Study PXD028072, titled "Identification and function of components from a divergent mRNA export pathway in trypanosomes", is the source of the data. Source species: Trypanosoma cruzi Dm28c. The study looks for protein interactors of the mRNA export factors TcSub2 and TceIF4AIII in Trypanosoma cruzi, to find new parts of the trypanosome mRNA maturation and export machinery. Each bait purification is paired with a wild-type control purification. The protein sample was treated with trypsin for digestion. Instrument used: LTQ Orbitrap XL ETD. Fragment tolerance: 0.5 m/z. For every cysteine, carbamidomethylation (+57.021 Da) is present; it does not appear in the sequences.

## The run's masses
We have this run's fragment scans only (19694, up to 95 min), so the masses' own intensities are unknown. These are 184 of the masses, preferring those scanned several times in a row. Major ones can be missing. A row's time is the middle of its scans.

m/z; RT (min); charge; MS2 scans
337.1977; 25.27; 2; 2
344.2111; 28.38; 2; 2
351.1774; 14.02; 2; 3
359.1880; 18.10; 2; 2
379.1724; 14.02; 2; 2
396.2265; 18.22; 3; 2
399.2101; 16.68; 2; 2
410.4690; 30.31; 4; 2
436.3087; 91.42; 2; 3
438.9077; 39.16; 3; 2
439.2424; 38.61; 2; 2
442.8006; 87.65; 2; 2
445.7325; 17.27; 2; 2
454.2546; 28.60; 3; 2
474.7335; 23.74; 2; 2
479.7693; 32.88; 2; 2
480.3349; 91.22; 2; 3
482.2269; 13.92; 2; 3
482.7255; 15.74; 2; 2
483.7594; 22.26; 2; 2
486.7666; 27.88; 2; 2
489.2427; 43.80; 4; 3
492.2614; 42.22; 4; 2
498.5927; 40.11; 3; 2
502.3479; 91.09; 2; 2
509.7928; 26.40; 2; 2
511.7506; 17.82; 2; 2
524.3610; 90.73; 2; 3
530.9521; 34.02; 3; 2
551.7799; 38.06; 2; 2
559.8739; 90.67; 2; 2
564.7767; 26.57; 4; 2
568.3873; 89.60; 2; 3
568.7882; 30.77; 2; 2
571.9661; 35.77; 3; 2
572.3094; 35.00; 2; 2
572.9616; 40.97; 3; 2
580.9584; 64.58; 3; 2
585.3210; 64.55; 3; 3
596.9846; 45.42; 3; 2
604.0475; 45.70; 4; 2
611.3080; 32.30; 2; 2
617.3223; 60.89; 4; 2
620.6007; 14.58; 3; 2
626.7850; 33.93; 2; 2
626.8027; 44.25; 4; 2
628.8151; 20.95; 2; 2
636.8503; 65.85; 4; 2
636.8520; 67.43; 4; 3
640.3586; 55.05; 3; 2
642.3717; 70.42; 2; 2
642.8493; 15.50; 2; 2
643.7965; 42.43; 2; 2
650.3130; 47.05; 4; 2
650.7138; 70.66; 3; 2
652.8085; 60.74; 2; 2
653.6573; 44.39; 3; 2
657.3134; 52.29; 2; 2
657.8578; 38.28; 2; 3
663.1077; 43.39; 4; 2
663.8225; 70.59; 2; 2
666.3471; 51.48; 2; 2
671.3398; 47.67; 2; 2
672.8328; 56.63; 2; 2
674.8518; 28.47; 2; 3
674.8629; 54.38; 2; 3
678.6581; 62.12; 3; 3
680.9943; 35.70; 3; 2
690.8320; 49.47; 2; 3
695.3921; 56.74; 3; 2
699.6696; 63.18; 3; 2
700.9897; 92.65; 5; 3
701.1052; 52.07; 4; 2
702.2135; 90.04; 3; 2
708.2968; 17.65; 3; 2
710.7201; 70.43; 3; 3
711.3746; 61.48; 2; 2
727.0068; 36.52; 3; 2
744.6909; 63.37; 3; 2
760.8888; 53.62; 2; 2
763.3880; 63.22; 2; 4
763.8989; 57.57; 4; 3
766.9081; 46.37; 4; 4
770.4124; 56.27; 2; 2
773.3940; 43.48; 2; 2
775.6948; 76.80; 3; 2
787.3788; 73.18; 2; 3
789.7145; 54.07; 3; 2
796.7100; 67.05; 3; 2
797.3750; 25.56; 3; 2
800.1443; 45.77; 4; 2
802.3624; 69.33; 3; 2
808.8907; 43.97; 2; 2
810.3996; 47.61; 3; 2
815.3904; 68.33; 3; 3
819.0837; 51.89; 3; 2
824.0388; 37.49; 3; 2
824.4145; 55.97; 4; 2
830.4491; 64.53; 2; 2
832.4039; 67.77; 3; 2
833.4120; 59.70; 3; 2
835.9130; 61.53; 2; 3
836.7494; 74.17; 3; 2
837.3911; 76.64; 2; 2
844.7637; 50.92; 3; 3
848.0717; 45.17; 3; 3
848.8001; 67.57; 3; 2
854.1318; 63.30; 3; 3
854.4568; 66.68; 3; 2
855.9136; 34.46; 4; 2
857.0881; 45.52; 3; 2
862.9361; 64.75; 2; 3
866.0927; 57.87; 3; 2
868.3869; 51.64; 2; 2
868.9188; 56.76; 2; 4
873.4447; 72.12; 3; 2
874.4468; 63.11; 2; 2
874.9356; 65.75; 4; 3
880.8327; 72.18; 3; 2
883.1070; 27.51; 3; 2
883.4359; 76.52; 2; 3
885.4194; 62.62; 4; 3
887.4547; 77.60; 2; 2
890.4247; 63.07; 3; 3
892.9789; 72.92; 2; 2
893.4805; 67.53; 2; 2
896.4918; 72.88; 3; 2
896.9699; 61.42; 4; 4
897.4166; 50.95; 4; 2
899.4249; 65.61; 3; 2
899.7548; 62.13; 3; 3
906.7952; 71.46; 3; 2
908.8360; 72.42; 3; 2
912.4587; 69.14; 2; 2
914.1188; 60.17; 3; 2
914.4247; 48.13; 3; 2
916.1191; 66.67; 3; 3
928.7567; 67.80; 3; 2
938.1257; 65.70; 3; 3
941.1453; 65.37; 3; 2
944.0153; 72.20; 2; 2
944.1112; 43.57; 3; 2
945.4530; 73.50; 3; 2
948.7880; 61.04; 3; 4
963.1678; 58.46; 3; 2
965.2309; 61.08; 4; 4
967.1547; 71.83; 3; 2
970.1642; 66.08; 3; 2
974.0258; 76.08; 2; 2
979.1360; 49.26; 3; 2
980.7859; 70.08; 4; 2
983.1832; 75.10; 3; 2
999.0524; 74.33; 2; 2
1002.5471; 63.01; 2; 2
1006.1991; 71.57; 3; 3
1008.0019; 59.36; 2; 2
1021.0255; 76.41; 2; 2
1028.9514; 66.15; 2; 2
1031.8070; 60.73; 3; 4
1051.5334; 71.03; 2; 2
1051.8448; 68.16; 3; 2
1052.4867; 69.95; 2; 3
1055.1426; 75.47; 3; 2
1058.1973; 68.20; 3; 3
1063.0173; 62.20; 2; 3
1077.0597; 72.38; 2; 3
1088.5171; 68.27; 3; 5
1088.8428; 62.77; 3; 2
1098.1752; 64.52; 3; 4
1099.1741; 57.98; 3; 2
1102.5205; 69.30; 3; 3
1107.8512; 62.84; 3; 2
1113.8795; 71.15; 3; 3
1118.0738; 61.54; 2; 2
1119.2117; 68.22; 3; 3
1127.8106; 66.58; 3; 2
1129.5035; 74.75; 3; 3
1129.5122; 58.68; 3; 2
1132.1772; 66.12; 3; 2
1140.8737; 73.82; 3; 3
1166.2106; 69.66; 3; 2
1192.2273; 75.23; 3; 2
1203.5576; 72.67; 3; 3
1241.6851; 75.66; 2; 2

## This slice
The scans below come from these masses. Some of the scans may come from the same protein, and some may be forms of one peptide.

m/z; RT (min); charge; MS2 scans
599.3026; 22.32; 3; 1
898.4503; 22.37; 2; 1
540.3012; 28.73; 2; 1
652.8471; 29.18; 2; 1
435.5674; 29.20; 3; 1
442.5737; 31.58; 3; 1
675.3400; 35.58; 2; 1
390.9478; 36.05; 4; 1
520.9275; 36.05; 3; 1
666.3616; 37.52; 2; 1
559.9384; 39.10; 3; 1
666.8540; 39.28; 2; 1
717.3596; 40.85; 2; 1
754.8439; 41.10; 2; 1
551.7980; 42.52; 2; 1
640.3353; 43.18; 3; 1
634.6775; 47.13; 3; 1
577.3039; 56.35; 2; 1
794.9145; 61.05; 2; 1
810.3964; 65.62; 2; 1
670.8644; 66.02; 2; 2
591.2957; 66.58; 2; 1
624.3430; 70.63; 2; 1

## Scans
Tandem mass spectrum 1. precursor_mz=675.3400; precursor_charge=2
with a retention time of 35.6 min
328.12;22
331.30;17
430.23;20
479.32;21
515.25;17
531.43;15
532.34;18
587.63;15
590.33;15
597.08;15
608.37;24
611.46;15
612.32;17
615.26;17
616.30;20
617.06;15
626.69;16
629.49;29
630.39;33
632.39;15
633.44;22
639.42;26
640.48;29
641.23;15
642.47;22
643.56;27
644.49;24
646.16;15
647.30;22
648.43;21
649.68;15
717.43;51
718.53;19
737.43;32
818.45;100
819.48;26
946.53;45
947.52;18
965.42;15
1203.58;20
Assigned peaks:
818.45  y8
717.43  y7
946.53  y9
642.47  y6-18
633.44  b6
430.23  y4
616.30  b6-17
1203.58  b12
718.53  y7+i
947.52  y9+i
532.34  b5
615.26  b6-18
331.30  y3
515.25  b5-17
531.43  y5
Putative peptide: GTNMQTGETVAIK (99%)
From: non-specific serine/threonine protein kinase (C4B63_111g47, A0A2V2UVC6)

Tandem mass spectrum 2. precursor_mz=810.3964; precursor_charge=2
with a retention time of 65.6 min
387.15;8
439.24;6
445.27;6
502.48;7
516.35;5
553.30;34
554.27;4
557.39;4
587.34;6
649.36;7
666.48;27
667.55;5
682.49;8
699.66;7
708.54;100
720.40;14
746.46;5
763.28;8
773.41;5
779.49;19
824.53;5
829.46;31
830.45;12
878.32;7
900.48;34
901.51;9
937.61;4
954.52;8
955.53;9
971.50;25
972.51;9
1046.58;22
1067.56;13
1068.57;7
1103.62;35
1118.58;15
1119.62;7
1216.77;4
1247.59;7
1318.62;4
Assigned peaks:
708.54  y12^2
553.30  y4
900.48  y7
829.46  y6
666.48  y5
971.50  y8
1118.58  y9
720.40  b7
1067.56  b10
830.45  y6+i
901.51  y7+i
972.51  y8+i
1119.62  y9+i
1247.59  y10
1068.57  b10+i
439.24  y3
667.55  y5+i
773.41  b8-18
1318.62  y11
554.27  y4+i
Putative peptide: GFPAEFAAYLNYTR (99%)
From: non-specific serine/threonine protein kinase (C4B63_111g47, A0A2V2UVC6)

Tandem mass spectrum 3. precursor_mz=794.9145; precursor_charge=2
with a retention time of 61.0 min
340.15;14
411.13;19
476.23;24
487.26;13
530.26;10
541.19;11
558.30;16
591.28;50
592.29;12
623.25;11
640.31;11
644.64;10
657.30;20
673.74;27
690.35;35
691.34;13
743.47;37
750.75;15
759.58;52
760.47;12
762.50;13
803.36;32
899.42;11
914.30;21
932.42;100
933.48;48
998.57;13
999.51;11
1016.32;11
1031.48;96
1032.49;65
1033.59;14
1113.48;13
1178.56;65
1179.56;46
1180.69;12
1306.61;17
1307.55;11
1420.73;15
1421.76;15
Assigned peaks:
932.42  y8
1031.48  y9
1032.49  y9+i
1178.56  y10
759.58  y13^2
591.28  y5
933.48  y8+i
1179.56  y10+i
690.35  y6
803.36  y7
476.23  y4
657.30  b6
411.13  b4
1306.61  y11
558.30  b5
1421.76  y12+i
1420.73  y12
998.57  b9
691.34  y6+i
1113.48  b10
592.29  y5+i
1307.55  y11+i
640.31  b6-17
899.42  b8
541.19  b5-17
530.26  a5
Putative peptide: APNQFVELVDTVEK (99%)
From: Uncharacterized protein (TCDM_02181, V5BWK1)

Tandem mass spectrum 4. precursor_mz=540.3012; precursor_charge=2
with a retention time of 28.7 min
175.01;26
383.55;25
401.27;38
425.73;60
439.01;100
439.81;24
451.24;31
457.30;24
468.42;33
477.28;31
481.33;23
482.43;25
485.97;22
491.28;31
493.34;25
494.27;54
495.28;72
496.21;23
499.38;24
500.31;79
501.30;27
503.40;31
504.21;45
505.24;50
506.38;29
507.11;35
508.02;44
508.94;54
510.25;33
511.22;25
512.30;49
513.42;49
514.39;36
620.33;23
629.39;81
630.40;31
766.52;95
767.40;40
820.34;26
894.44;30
Assigned peaks:
766.52  y6
629.39  y5
500.31  y4
767.40  y6+i
401.27  y3
630.40  y5+i
451.24  b4
894.44  y7
501.30  y4+i
175.01  y1
Putative peptide: GQQHEVLLR (99%)
From: Uncharacterized protein (TCDM_02181, V5BWK1)

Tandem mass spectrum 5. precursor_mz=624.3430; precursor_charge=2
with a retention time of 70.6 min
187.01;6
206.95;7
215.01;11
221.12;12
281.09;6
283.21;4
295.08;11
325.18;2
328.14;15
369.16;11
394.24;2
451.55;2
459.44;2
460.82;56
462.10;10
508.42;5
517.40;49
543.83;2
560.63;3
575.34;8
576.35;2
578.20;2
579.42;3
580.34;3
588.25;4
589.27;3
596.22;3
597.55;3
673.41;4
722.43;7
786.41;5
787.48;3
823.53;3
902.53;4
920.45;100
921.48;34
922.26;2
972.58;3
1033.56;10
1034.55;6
Assigned peaks:
920.45  y7
460.82  y7^2
517.40  y8^2
921.48  y7+i
328.14  b3
215.01  b2
1033.56  y8
462.10  y3
575.34  y4
722.43  y5
1034.55  y8+i
187.01  a2
786.41  b7
902.53  y7-18
673.41  b6
787.48  b7+i
972.58  b8
823.53  y6
576.35  y4+i
Putative peptide: DVLPTFLWTR (99%)
From: a variant or close relative of Uncharacterized protein (TCDM_02181, V5BWK1)

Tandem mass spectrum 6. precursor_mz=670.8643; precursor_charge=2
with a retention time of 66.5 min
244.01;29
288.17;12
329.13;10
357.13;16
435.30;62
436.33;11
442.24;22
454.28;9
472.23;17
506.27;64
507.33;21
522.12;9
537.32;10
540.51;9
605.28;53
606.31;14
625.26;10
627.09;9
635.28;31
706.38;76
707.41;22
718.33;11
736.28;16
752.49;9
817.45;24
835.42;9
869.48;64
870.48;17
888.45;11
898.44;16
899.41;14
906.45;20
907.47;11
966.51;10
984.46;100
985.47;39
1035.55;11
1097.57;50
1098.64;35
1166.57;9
Assigned peaks:
984.46  y8
706.38  y6
506.27  y4
869.48  y7
435.30  y3
605.28  y5
1097.57  y9
985.47  y8+i
1098.64  y9+i
635.28  b6
244.01  b3
817.45  b8-18
707.41  y6+i
507.33  y4+i
906.45  b9
870.48  y7+i
472.23  b5
736.28  b7
357.13  b4
606.31  y5+i
288.17  y2
888.45  b9-18
436.33  y3+i
1035.55  b10-18
718.33  b7-18
907.47  b9+i
329.13  a4
966.51  y8-18
835.42  b8
454.28  b5-18
1166.57  b11
Putative peptide: SGVIDYTVAFLR (99%)
From: Uncharacterized protein (TCDM_02181, V5BWK1)

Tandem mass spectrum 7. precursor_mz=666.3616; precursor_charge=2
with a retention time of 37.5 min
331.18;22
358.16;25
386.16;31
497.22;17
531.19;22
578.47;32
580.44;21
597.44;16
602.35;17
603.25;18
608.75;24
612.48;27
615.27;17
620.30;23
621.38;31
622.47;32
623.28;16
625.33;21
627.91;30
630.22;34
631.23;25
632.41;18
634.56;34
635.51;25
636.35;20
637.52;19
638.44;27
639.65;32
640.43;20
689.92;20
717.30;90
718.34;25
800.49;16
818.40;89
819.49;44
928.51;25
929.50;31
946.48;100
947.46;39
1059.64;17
Assigned peaks:
946.48  y9
717.30  y7
818.40  y8
819.49  y8+i
947.46  y9+i
386.16  b4
928.51  y9-18
718.34  y7+i
358.16  a4
531.19  y5
331.18  y3
1059.64  y10
615.27  b6
497.22  b5-17
Putative peptide: GTNIQTGETVAIK (99%)
From: a variant or close relative of non-specific serine/threonine protein kinase (C4B63_111g47, A0A2V2UVC6)

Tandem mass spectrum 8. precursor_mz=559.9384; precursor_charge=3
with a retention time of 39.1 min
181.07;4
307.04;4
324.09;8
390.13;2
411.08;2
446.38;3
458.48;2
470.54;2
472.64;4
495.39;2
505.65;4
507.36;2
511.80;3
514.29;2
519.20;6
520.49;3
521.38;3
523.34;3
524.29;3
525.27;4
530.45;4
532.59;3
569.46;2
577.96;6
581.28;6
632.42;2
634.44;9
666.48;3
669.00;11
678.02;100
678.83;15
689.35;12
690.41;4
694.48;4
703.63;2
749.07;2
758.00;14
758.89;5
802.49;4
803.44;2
Assigned peaks:
678.02  y12^2
758.00  y13^2
689.35  y6
669.00  y12-18^2
634.44  y11^2
324.09  b2
519.20  y4
577.96  y10^2
690.41  y6+i
802.49  y7
524.29  b4
390.13  y3
495.39  b8^2
632.42  y5
411.08  b3
803.44  y7+i
Putative peptide: YCSINTHLGIEQSR (99%)
From: non-specific serine/threonine protein kinase (C4B63_111g47, A0A2V2UVC6)

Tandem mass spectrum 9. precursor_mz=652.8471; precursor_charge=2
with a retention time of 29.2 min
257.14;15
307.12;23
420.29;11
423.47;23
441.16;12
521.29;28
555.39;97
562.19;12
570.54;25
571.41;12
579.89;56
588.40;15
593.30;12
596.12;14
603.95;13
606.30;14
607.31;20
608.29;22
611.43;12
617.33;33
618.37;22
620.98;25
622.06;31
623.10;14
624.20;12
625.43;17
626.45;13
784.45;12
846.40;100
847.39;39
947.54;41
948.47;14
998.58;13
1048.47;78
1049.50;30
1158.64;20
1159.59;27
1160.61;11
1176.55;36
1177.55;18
Assigned peaks:
846.40  y7
1048.47  y9
579.89  b10^2 or y10-18^2
947.54  y8
847.39  y7+i
1176.55  y10
1049.50  y9+i
521.29  y4
1159.59  y10-17
307.12  y2
1158.64  b10
1177.55  y10+i
257.14  b2
948.47  y8+i
998.58  b9
441.16  b4-18
784.45  b7
1160.61  y10-17+i
420.29  y3
Putative peptide: KQTTPVETLCK (99%)
From: non-specific serine/threonine protein kinase (C4B63_111g47, A0A2V2UVC6)

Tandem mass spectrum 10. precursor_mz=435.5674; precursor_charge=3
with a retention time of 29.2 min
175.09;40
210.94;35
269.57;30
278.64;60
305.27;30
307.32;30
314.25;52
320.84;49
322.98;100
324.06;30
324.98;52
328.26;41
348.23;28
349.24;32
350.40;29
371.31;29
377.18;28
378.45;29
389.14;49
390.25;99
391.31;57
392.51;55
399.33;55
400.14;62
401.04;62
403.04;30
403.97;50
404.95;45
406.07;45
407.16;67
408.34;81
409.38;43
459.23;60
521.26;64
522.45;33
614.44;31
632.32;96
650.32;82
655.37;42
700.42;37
Assigned peaks:
650.32  y5
521.26  y4
459.23  b4
278.64  b5^2
655.37  b6
328.26  b6^2
307.32  y2
403.04  y3-17
Putative peptide: KQTTPVETLCK (98%)
From: non-specific serine/threonine protein kinase (C4B63_111g47, A0A2V2UVC6)

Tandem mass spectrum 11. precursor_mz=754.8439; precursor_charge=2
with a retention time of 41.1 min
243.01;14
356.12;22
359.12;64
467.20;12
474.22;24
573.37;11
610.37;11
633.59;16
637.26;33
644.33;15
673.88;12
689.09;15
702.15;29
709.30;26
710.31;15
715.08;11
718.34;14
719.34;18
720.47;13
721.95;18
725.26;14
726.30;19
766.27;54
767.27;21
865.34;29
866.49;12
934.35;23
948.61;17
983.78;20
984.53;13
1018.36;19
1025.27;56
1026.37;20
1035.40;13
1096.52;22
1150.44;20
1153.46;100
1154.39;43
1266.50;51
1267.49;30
Assigned peaks:
1153.46  y10
359.12  y3
1025.27  y8
766.27  y6
1266.50  y11
1154.39  y10+i
637.26  y5
1267.49  y11+i
865.34  y7
474.22  y4
1096.52  y9
356.12  b3
767.27  y6+i
1150.44  b10
1026.37  y8+i
1018.36  b9-17
726.30  b7-17
644.33  b6
725.26  b7-18
243.01  b2
1035.40  b9
467.20  b5-17
866.49  y7+i
Putative peptide: NQLGACVEYDPSR (99%)
From: Uncharacterized protein (TCDM_02181, V5BWK1)

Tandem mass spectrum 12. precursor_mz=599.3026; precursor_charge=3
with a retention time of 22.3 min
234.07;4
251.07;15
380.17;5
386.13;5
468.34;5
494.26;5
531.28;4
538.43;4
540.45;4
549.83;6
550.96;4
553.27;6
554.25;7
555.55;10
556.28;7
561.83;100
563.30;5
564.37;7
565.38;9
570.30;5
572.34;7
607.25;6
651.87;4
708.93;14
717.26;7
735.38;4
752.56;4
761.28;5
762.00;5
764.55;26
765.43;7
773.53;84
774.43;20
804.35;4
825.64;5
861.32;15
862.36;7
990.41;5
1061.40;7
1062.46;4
Assigned peaks:
561.83  y15^3
773.53  y14^2
764.55  y14-18^2
861.32  y8
251.07  b2
708.93  y13^2
555.55  y15-18^3
717.26  y6
862.36  y8+i
1061.40  y10
607.25  b5
494.26  b4
990.41  y9
468.34  b8^2
761.28  b14^2
386.13  y3-18
380.17  b3
540.45  b10^2
804.35  y7
651.87  y12^2
735.38  b6
Putative peptide: IHENLKAEGSGQQEQK (99%)
From: non-specific serine/threonine protein kinase (C4B63_111g47, A0A2V2UVC6)

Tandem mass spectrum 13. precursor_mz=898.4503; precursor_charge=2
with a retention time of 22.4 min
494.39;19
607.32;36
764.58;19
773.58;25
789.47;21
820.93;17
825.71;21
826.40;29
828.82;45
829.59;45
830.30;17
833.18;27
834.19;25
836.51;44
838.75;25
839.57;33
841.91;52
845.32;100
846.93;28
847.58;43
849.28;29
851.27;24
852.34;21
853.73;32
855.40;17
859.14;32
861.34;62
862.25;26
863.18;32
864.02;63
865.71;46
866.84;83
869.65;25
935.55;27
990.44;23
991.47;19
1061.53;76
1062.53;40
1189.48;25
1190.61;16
Same neutral mass as scan 12, at another charge and at about the same time. Recurring here: that scan's b4, b5, y8, y9, y10 and y14^2.
Assigned peaks:
1061.53  y10
861.34  y8
841.91  y15^2
1062.53  y10+i
607.32  b5
935.55  b8
862.25  y8+i
1189.48  y11
773.58  y14^2
990.44  y9
789.47  b7-17
764.58  y14-18^2
494.39  b4
1190.61  y11+i
Putative peptide: IHENLKAEGSGQQEQK (99%)
From: non-specific serine/threonine protein kinase (C4B63_111g47, A0A2V2UVC6)

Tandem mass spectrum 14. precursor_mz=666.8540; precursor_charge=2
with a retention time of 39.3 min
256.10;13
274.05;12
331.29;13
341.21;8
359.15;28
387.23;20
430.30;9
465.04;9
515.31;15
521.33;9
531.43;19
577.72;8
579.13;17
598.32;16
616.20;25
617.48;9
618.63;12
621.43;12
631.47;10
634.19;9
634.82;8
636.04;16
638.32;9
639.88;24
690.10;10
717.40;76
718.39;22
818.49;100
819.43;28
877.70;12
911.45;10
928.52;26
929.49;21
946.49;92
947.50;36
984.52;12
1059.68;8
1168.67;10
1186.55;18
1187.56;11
Assigned peaks:
818.49  y8
946.49  y9
717.40  y7
947.50  y9+i
819.43  y8+i
359.15  a4 or y7^2
928.52  y9-18
616.20  b6
718.39  y7+i
387.23  b4
531.43  y5
1186.55  b12
598.32  b6-18
515.31  b5
331.29  y3
256.10  b3-18
274.05  b3
984.52  b10-18
1187.56  b12+i
1168.67  b12-18
521.33  y10-18^2
638.32  y12^2
430.30  y4
1059.68  y10
Putative peptide: GTDIQTGETVAIK (99%)
From: a variant or close relative of non-specific serine/threonine protein kinase (C4B63_111g47, A0A2V2UVC6)

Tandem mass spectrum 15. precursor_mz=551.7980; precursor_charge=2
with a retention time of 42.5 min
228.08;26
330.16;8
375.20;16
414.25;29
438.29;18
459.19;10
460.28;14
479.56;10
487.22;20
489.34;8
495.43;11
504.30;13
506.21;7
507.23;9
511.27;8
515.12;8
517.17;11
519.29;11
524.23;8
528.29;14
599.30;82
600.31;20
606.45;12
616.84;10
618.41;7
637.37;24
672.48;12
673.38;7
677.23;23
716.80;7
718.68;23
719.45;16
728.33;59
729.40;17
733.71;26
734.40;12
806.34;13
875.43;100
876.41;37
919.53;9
Assigned peaks:
875.43  y8
599.30  y6
728.33  y7
876.41  y8+i
414.25  y4
228.08  b2
487.22  b4-17
600.31  y6+i
438.29  y8^2
729.40  y7+i
375.20  b3
528.29  y5
504.30  b4
495.43  y9^2
511.27  y5-17
Putative peptide: LNFEANPVAK (99%)
From: Putative calpain-like cysteine peptidase (C4B63_52g312c, A0A2V2V1U1)

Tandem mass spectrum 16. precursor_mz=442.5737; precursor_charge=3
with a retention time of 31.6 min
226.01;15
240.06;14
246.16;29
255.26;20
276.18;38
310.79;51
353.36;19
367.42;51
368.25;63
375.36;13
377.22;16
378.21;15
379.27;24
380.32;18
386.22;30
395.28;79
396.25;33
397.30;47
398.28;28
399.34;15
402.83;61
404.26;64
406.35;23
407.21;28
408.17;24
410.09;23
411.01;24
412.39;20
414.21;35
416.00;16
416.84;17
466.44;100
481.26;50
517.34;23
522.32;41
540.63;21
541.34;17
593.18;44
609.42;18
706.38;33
Assigned peaks:
466.44  y8^2
395.28  b3
402.83  b7^2
310.79  b5^2
367.42  b6^2
593.18  y5
522.32  y4
706.38  y6
246.16  y2
377.22  b3-18
240.06  b2-18
375.36  y3
Putative peptide: TRHPQLAFEAR (99%)
From: non-specific serine/threonine protein kinase (C4B63_111g47, A0A2V2UVC6)

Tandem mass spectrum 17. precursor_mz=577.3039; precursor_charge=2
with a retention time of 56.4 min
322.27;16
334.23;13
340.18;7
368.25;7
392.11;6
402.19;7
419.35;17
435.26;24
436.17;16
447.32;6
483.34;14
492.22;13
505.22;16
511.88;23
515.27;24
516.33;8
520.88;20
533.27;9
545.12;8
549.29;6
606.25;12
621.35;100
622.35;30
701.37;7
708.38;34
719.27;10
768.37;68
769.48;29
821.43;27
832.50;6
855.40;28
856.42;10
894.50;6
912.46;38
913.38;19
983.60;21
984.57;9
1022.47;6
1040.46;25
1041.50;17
Assigned peaks:
621.35  y5
768.37  y6
912.46  y8
622.35  y5+i
769.48  y6+i
855.40  y7
1040.46  y10
515.27  b6-18
435.26  y3
511.88  y10-18^2
983.60  y9
520.88  y10^2
913.38  y8+i
1041.50  y10+i
419.35  y7-18^2
505.22  a6
322.27  y2
483.34  y9-18^2
492.22  y9^2
719.27  b8
856.42  y7+i
533.27  b6
984.57  y9+i
516.33  b6-18+i
368.25  b5-18
701.37  b8-18
832.50  b9
894.50  y8-18
1022.47  y10-18
Putative peptide: IGAGSFGEIFR (99%)
From: non-specific serine/threonine protein kinase (C4B63_111g47, A0A2V2UVC6)

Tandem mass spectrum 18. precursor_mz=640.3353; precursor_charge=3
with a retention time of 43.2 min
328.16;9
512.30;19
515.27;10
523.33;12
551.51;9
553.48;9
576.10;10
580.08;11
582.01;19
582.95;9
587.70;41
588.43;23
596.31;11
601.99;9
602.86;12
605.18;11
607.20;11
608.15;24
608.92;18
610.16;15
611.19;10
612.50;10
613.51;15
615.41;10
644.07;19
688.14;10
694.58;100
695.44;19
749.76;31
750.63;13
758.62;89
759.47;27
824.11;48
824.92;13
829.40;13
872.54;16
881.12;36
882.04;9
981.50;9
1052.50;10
Assigned peaks:
694.58  y13^2
758.62  y14^2
824.11  y15^2
587.70  y16^3
881.12  y16^2
588.43  y5
644.07  y12^2
829.40  y7
515.27  b5-17
328.16  y3-18 or y9-18^3
Putative peptide: GTNMQTGETVAIKLEQAK (90%)
From: non-specific serine/threonine protein kinase (C4B63_111g47, A0A2V2UVC6)

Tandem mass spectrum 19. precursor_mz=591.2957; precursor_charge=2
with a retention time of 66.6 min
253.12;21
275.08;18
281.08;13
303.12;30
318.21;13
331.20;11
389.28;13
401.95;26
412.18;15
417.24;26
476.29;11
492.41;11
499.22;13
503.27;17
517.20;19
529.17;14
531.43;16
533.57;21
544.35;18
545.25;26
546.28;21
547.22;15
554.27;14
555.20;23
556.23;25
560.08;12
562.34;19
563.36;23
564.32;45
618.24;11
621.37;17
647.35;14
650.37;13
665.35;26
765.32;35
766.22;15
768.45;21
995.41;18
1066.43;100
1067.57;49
Assigned peaks:
1066.43  b10
1067.57  b10+i
564.32  b5
765.32  y7
417.24  b4
665.35  b6
517.20  y5
995.41  b9
412.18  y4-18
766.22  y7+i
647.35  b6-18
499.22  y5-18
389.28  a4
318.21  b3
618.24  y6
Putative peptide: FGLVFTSQDAP (99%)
From: Uncharacterized protein (TCDM_02181, V5BWK1)

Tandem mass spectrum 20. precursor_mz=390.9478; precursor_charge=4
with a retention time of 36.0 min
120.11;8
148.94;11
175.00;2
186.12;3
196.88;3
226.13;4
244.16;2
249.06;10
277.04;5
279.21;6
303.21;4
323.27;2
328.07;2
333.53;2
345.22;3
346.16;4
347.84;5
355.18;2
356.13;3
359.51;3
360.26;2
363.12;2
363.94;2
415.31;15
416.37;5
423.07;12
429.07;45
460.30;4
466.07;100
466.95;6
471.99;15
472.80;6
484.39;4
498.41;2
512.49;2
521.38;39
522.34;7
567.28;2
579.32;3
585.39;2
Assigned peaks:
466.07  y11-18^3
429.07  y10^3
521.38  y8^2
415.31  y6^2
471.99  y11^3
423.07  y10-18^3
249.06  a2
120.11  F immonium
277.04  b2
303.21  y2
579.32  y4
585.39  y9^2
175.00  y1
Putative peptide: FEDKPDYSYLKR (99%)
From: non-specific serine/threonine protein kinase (C4B63_111g47, A0A2V2UVC6)

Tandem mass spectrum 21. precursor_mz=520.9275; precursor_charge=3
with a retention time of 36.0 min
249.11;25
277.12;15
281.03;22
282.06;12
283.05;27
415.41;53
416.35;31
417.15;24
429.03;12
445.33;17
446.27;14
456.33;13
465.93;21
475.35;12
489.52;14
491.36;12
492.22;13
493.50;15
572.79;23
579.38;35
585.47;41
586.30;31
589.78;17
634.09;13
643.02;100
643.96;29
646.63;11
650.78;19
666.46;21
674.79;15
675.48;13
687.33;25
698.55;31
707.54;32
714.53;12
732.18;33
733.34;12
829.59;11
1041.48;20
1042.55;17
Same neutral mass as scan 20, in a different charge state and at about the same time. The peaks in common include scan 20's b2, y4, y6^2, y9^2 and y10^3.
Assigned peaks:
643.02  y10^2
415.41  y6^2
585.47  y9^2
579.38  y4
732.18  b6
707.54  y11^2
416.35  y3
698.55  y11-18^2
249.11  a2
666.46  y5
1041.48  y8
1042.55  y8+i
277.12  b2
429.03  y10^3
733.34  b6+i
829.59  y6
Putative peptide: FEDKPDYSYLKR (99%)
From: non-specific serine/threonine protein kinase (C4B63_111g47, A0A2V2UVC6)

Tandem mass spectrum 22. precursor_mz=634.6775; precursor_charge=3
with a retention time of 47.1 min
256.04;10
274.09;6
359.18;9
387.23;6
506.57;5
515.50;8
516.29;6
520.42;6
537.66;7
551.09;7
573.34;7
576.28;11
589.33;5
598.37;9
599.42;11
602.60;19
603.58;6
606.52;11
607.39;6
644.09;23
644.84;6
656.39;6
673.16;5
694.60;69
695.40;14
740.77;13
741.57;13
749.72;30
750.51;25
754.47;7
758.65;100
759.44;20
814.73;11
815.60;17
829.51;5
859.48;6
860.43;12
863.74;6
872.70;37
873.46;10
Assigned peaks:
758.65  y14^2
694.60  y13^2
872.70  y16^2
644.09  y12^2
606.52  y11-18^2
256.04  b3-18
359.18  a4 or y6^2
598.37  b6-18
551.09  y10^2
656.39  b7-17
387.23  b4
274.09  b3
829.51  y7
673.16  b7
Putative peptide: GTDIQTGETVAIKLEQAK (99%)
From: a variant or close relative of non-specific serine/threonine protein kinase (C4B63_111g47, A0A2V2UVC6)

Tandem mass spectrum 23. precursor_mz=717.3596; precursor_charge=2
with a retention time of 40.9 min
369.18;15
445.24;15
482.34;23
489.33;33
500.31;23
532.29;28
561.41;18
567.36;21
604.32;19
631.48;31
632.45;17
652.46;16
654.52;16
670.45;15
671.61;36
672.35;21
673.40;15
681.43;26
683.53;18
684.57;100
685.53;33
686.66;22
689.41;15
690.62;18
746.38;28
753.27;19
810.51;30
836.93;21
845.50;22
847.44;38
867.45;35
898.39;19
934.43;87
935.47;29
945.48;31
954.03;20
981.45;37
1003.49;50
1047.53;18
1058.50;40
Assigned peaks:
934.43  y9
1058.50  b11-18
847.44  y8
631.48  y6 or y12^2
935.47  y9+i
746.38  y7
532.29  y5
500.31  b5
482.34  b5-18
1047.53  y10
369.18  b4-18
670.45  b7-18
445.24  y4
Putative peptide: GDITLSTDVSSNPK (99%)
From: Uncharacterized protein (TCDM_02181, V5BWK1)

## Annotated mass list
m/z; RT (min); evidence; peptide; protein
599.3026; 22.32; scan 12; IHENLKAEGSGQQEQK; non-specific serine/threonine protein kinase (A0A2V2UVC6)
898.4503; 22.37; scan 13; IHENLKAEGSGQQEQK; non-specific serine/threonine protein kinase (A0A2V2UVC6)
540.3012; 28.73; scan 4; GQQHEVLLR; Uncharacterized protein (V5BWK1)
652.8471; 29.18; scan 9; KQTTPVETLCK; non-specific serine/threonine protein kinase (A0A2V2UVC6)
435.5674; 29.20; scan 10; KQTTPVETLCK; non-specific serine/threonine protein kinase (A0A2V2UVC6)
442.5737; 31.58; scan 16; TRHPQLAFEAR; non-specific serine/threonine protein kinase (A0A2V2UVC6)
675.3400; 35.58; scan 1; GTNMQTGETVAIK; non-specific serine/threonine protein kinase (A0A2V2UVC6)
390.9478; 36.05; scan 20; FEDKPDYSYLKR; non-specific serine/threonine protein kinase (A0A2V2UVC6)
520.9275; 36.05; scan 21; FEDKPDYSYLKR; non-specific serine/threonine protein kinase (A0A2V2UVC6)
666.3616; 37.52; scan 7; GTNIQTGETVAIK; a variant or close relative of non-specific serine/threonine protein kinase (A0A2V2UVC6)
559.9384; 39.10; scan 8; YCSINTHLGIEQSR; non-specific serine/threonine protein kinase (A0A2V2UVC6)
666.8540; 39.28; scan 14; GTDIQTGETVAIK; a variant or close relative of non-specific serine/threonine protein kinase (A0A2V2UVC6)
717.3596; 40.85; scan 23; GDITLSTDVSSNPK; Uncharacterized protein (V5BWK1)
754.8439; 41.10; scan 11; NQLGACVEYDPSR; Uncharacterized protein (V5BWK1)
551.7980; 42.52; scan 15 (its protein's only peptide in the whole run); LNFEANPVAK; Putative calpain-like cysteine peptidase (A0A2V2V1U1) (rests on one peptide)
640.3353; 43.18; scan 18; GTNMQTGETVAIKLEQAK; non-specific serine/threonine protein kinase (A0A2V2UVC6)
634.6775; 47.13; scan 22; GTDIQTGETVAIKLEQAK; a variant or close relative of non-specific serine/threonine protein kinase (A0A2V2UVC6)
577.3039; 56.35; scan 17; IGAGSFGEIFR; non-specific serine/threonine protein kinase (A0A2V2UVC6)
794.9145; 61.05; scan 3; APNQFVELVDTVEK; Uncharacterized protein (V5BWK1)
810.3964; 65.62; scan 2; GFPAEFAAYLNYTR; non-specific serine/threonine protein kinase (A0A2V2UVC6)
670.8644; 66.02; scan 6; SGVIDYTVAFLR; Uncharacterized protein (V5BWK1)
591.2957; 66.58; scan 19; FGLVFTSQDAP; Uncharacterized protein (V5BWK1)
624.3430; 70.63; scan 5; DVLPTFLWTR; a variant or close relative of Uncharacterized protein (V5BWK1)

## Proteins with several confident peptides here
- Scans 1, 2, 7, 8, 9, 10, 12, 13, 14, 16, 17, 18, 20, 21 and 22: 12 peptides of non-specific serine/threonine protein kinase (C4B63_111g47, A0A2V2UVC6) or of its close relatives.
- Scans 3, 4, 5, 6, 11, 19 and 23: 7 peptides of Uncharacterized protein (TCDM_02181, V5BWK1) or of its close relatives.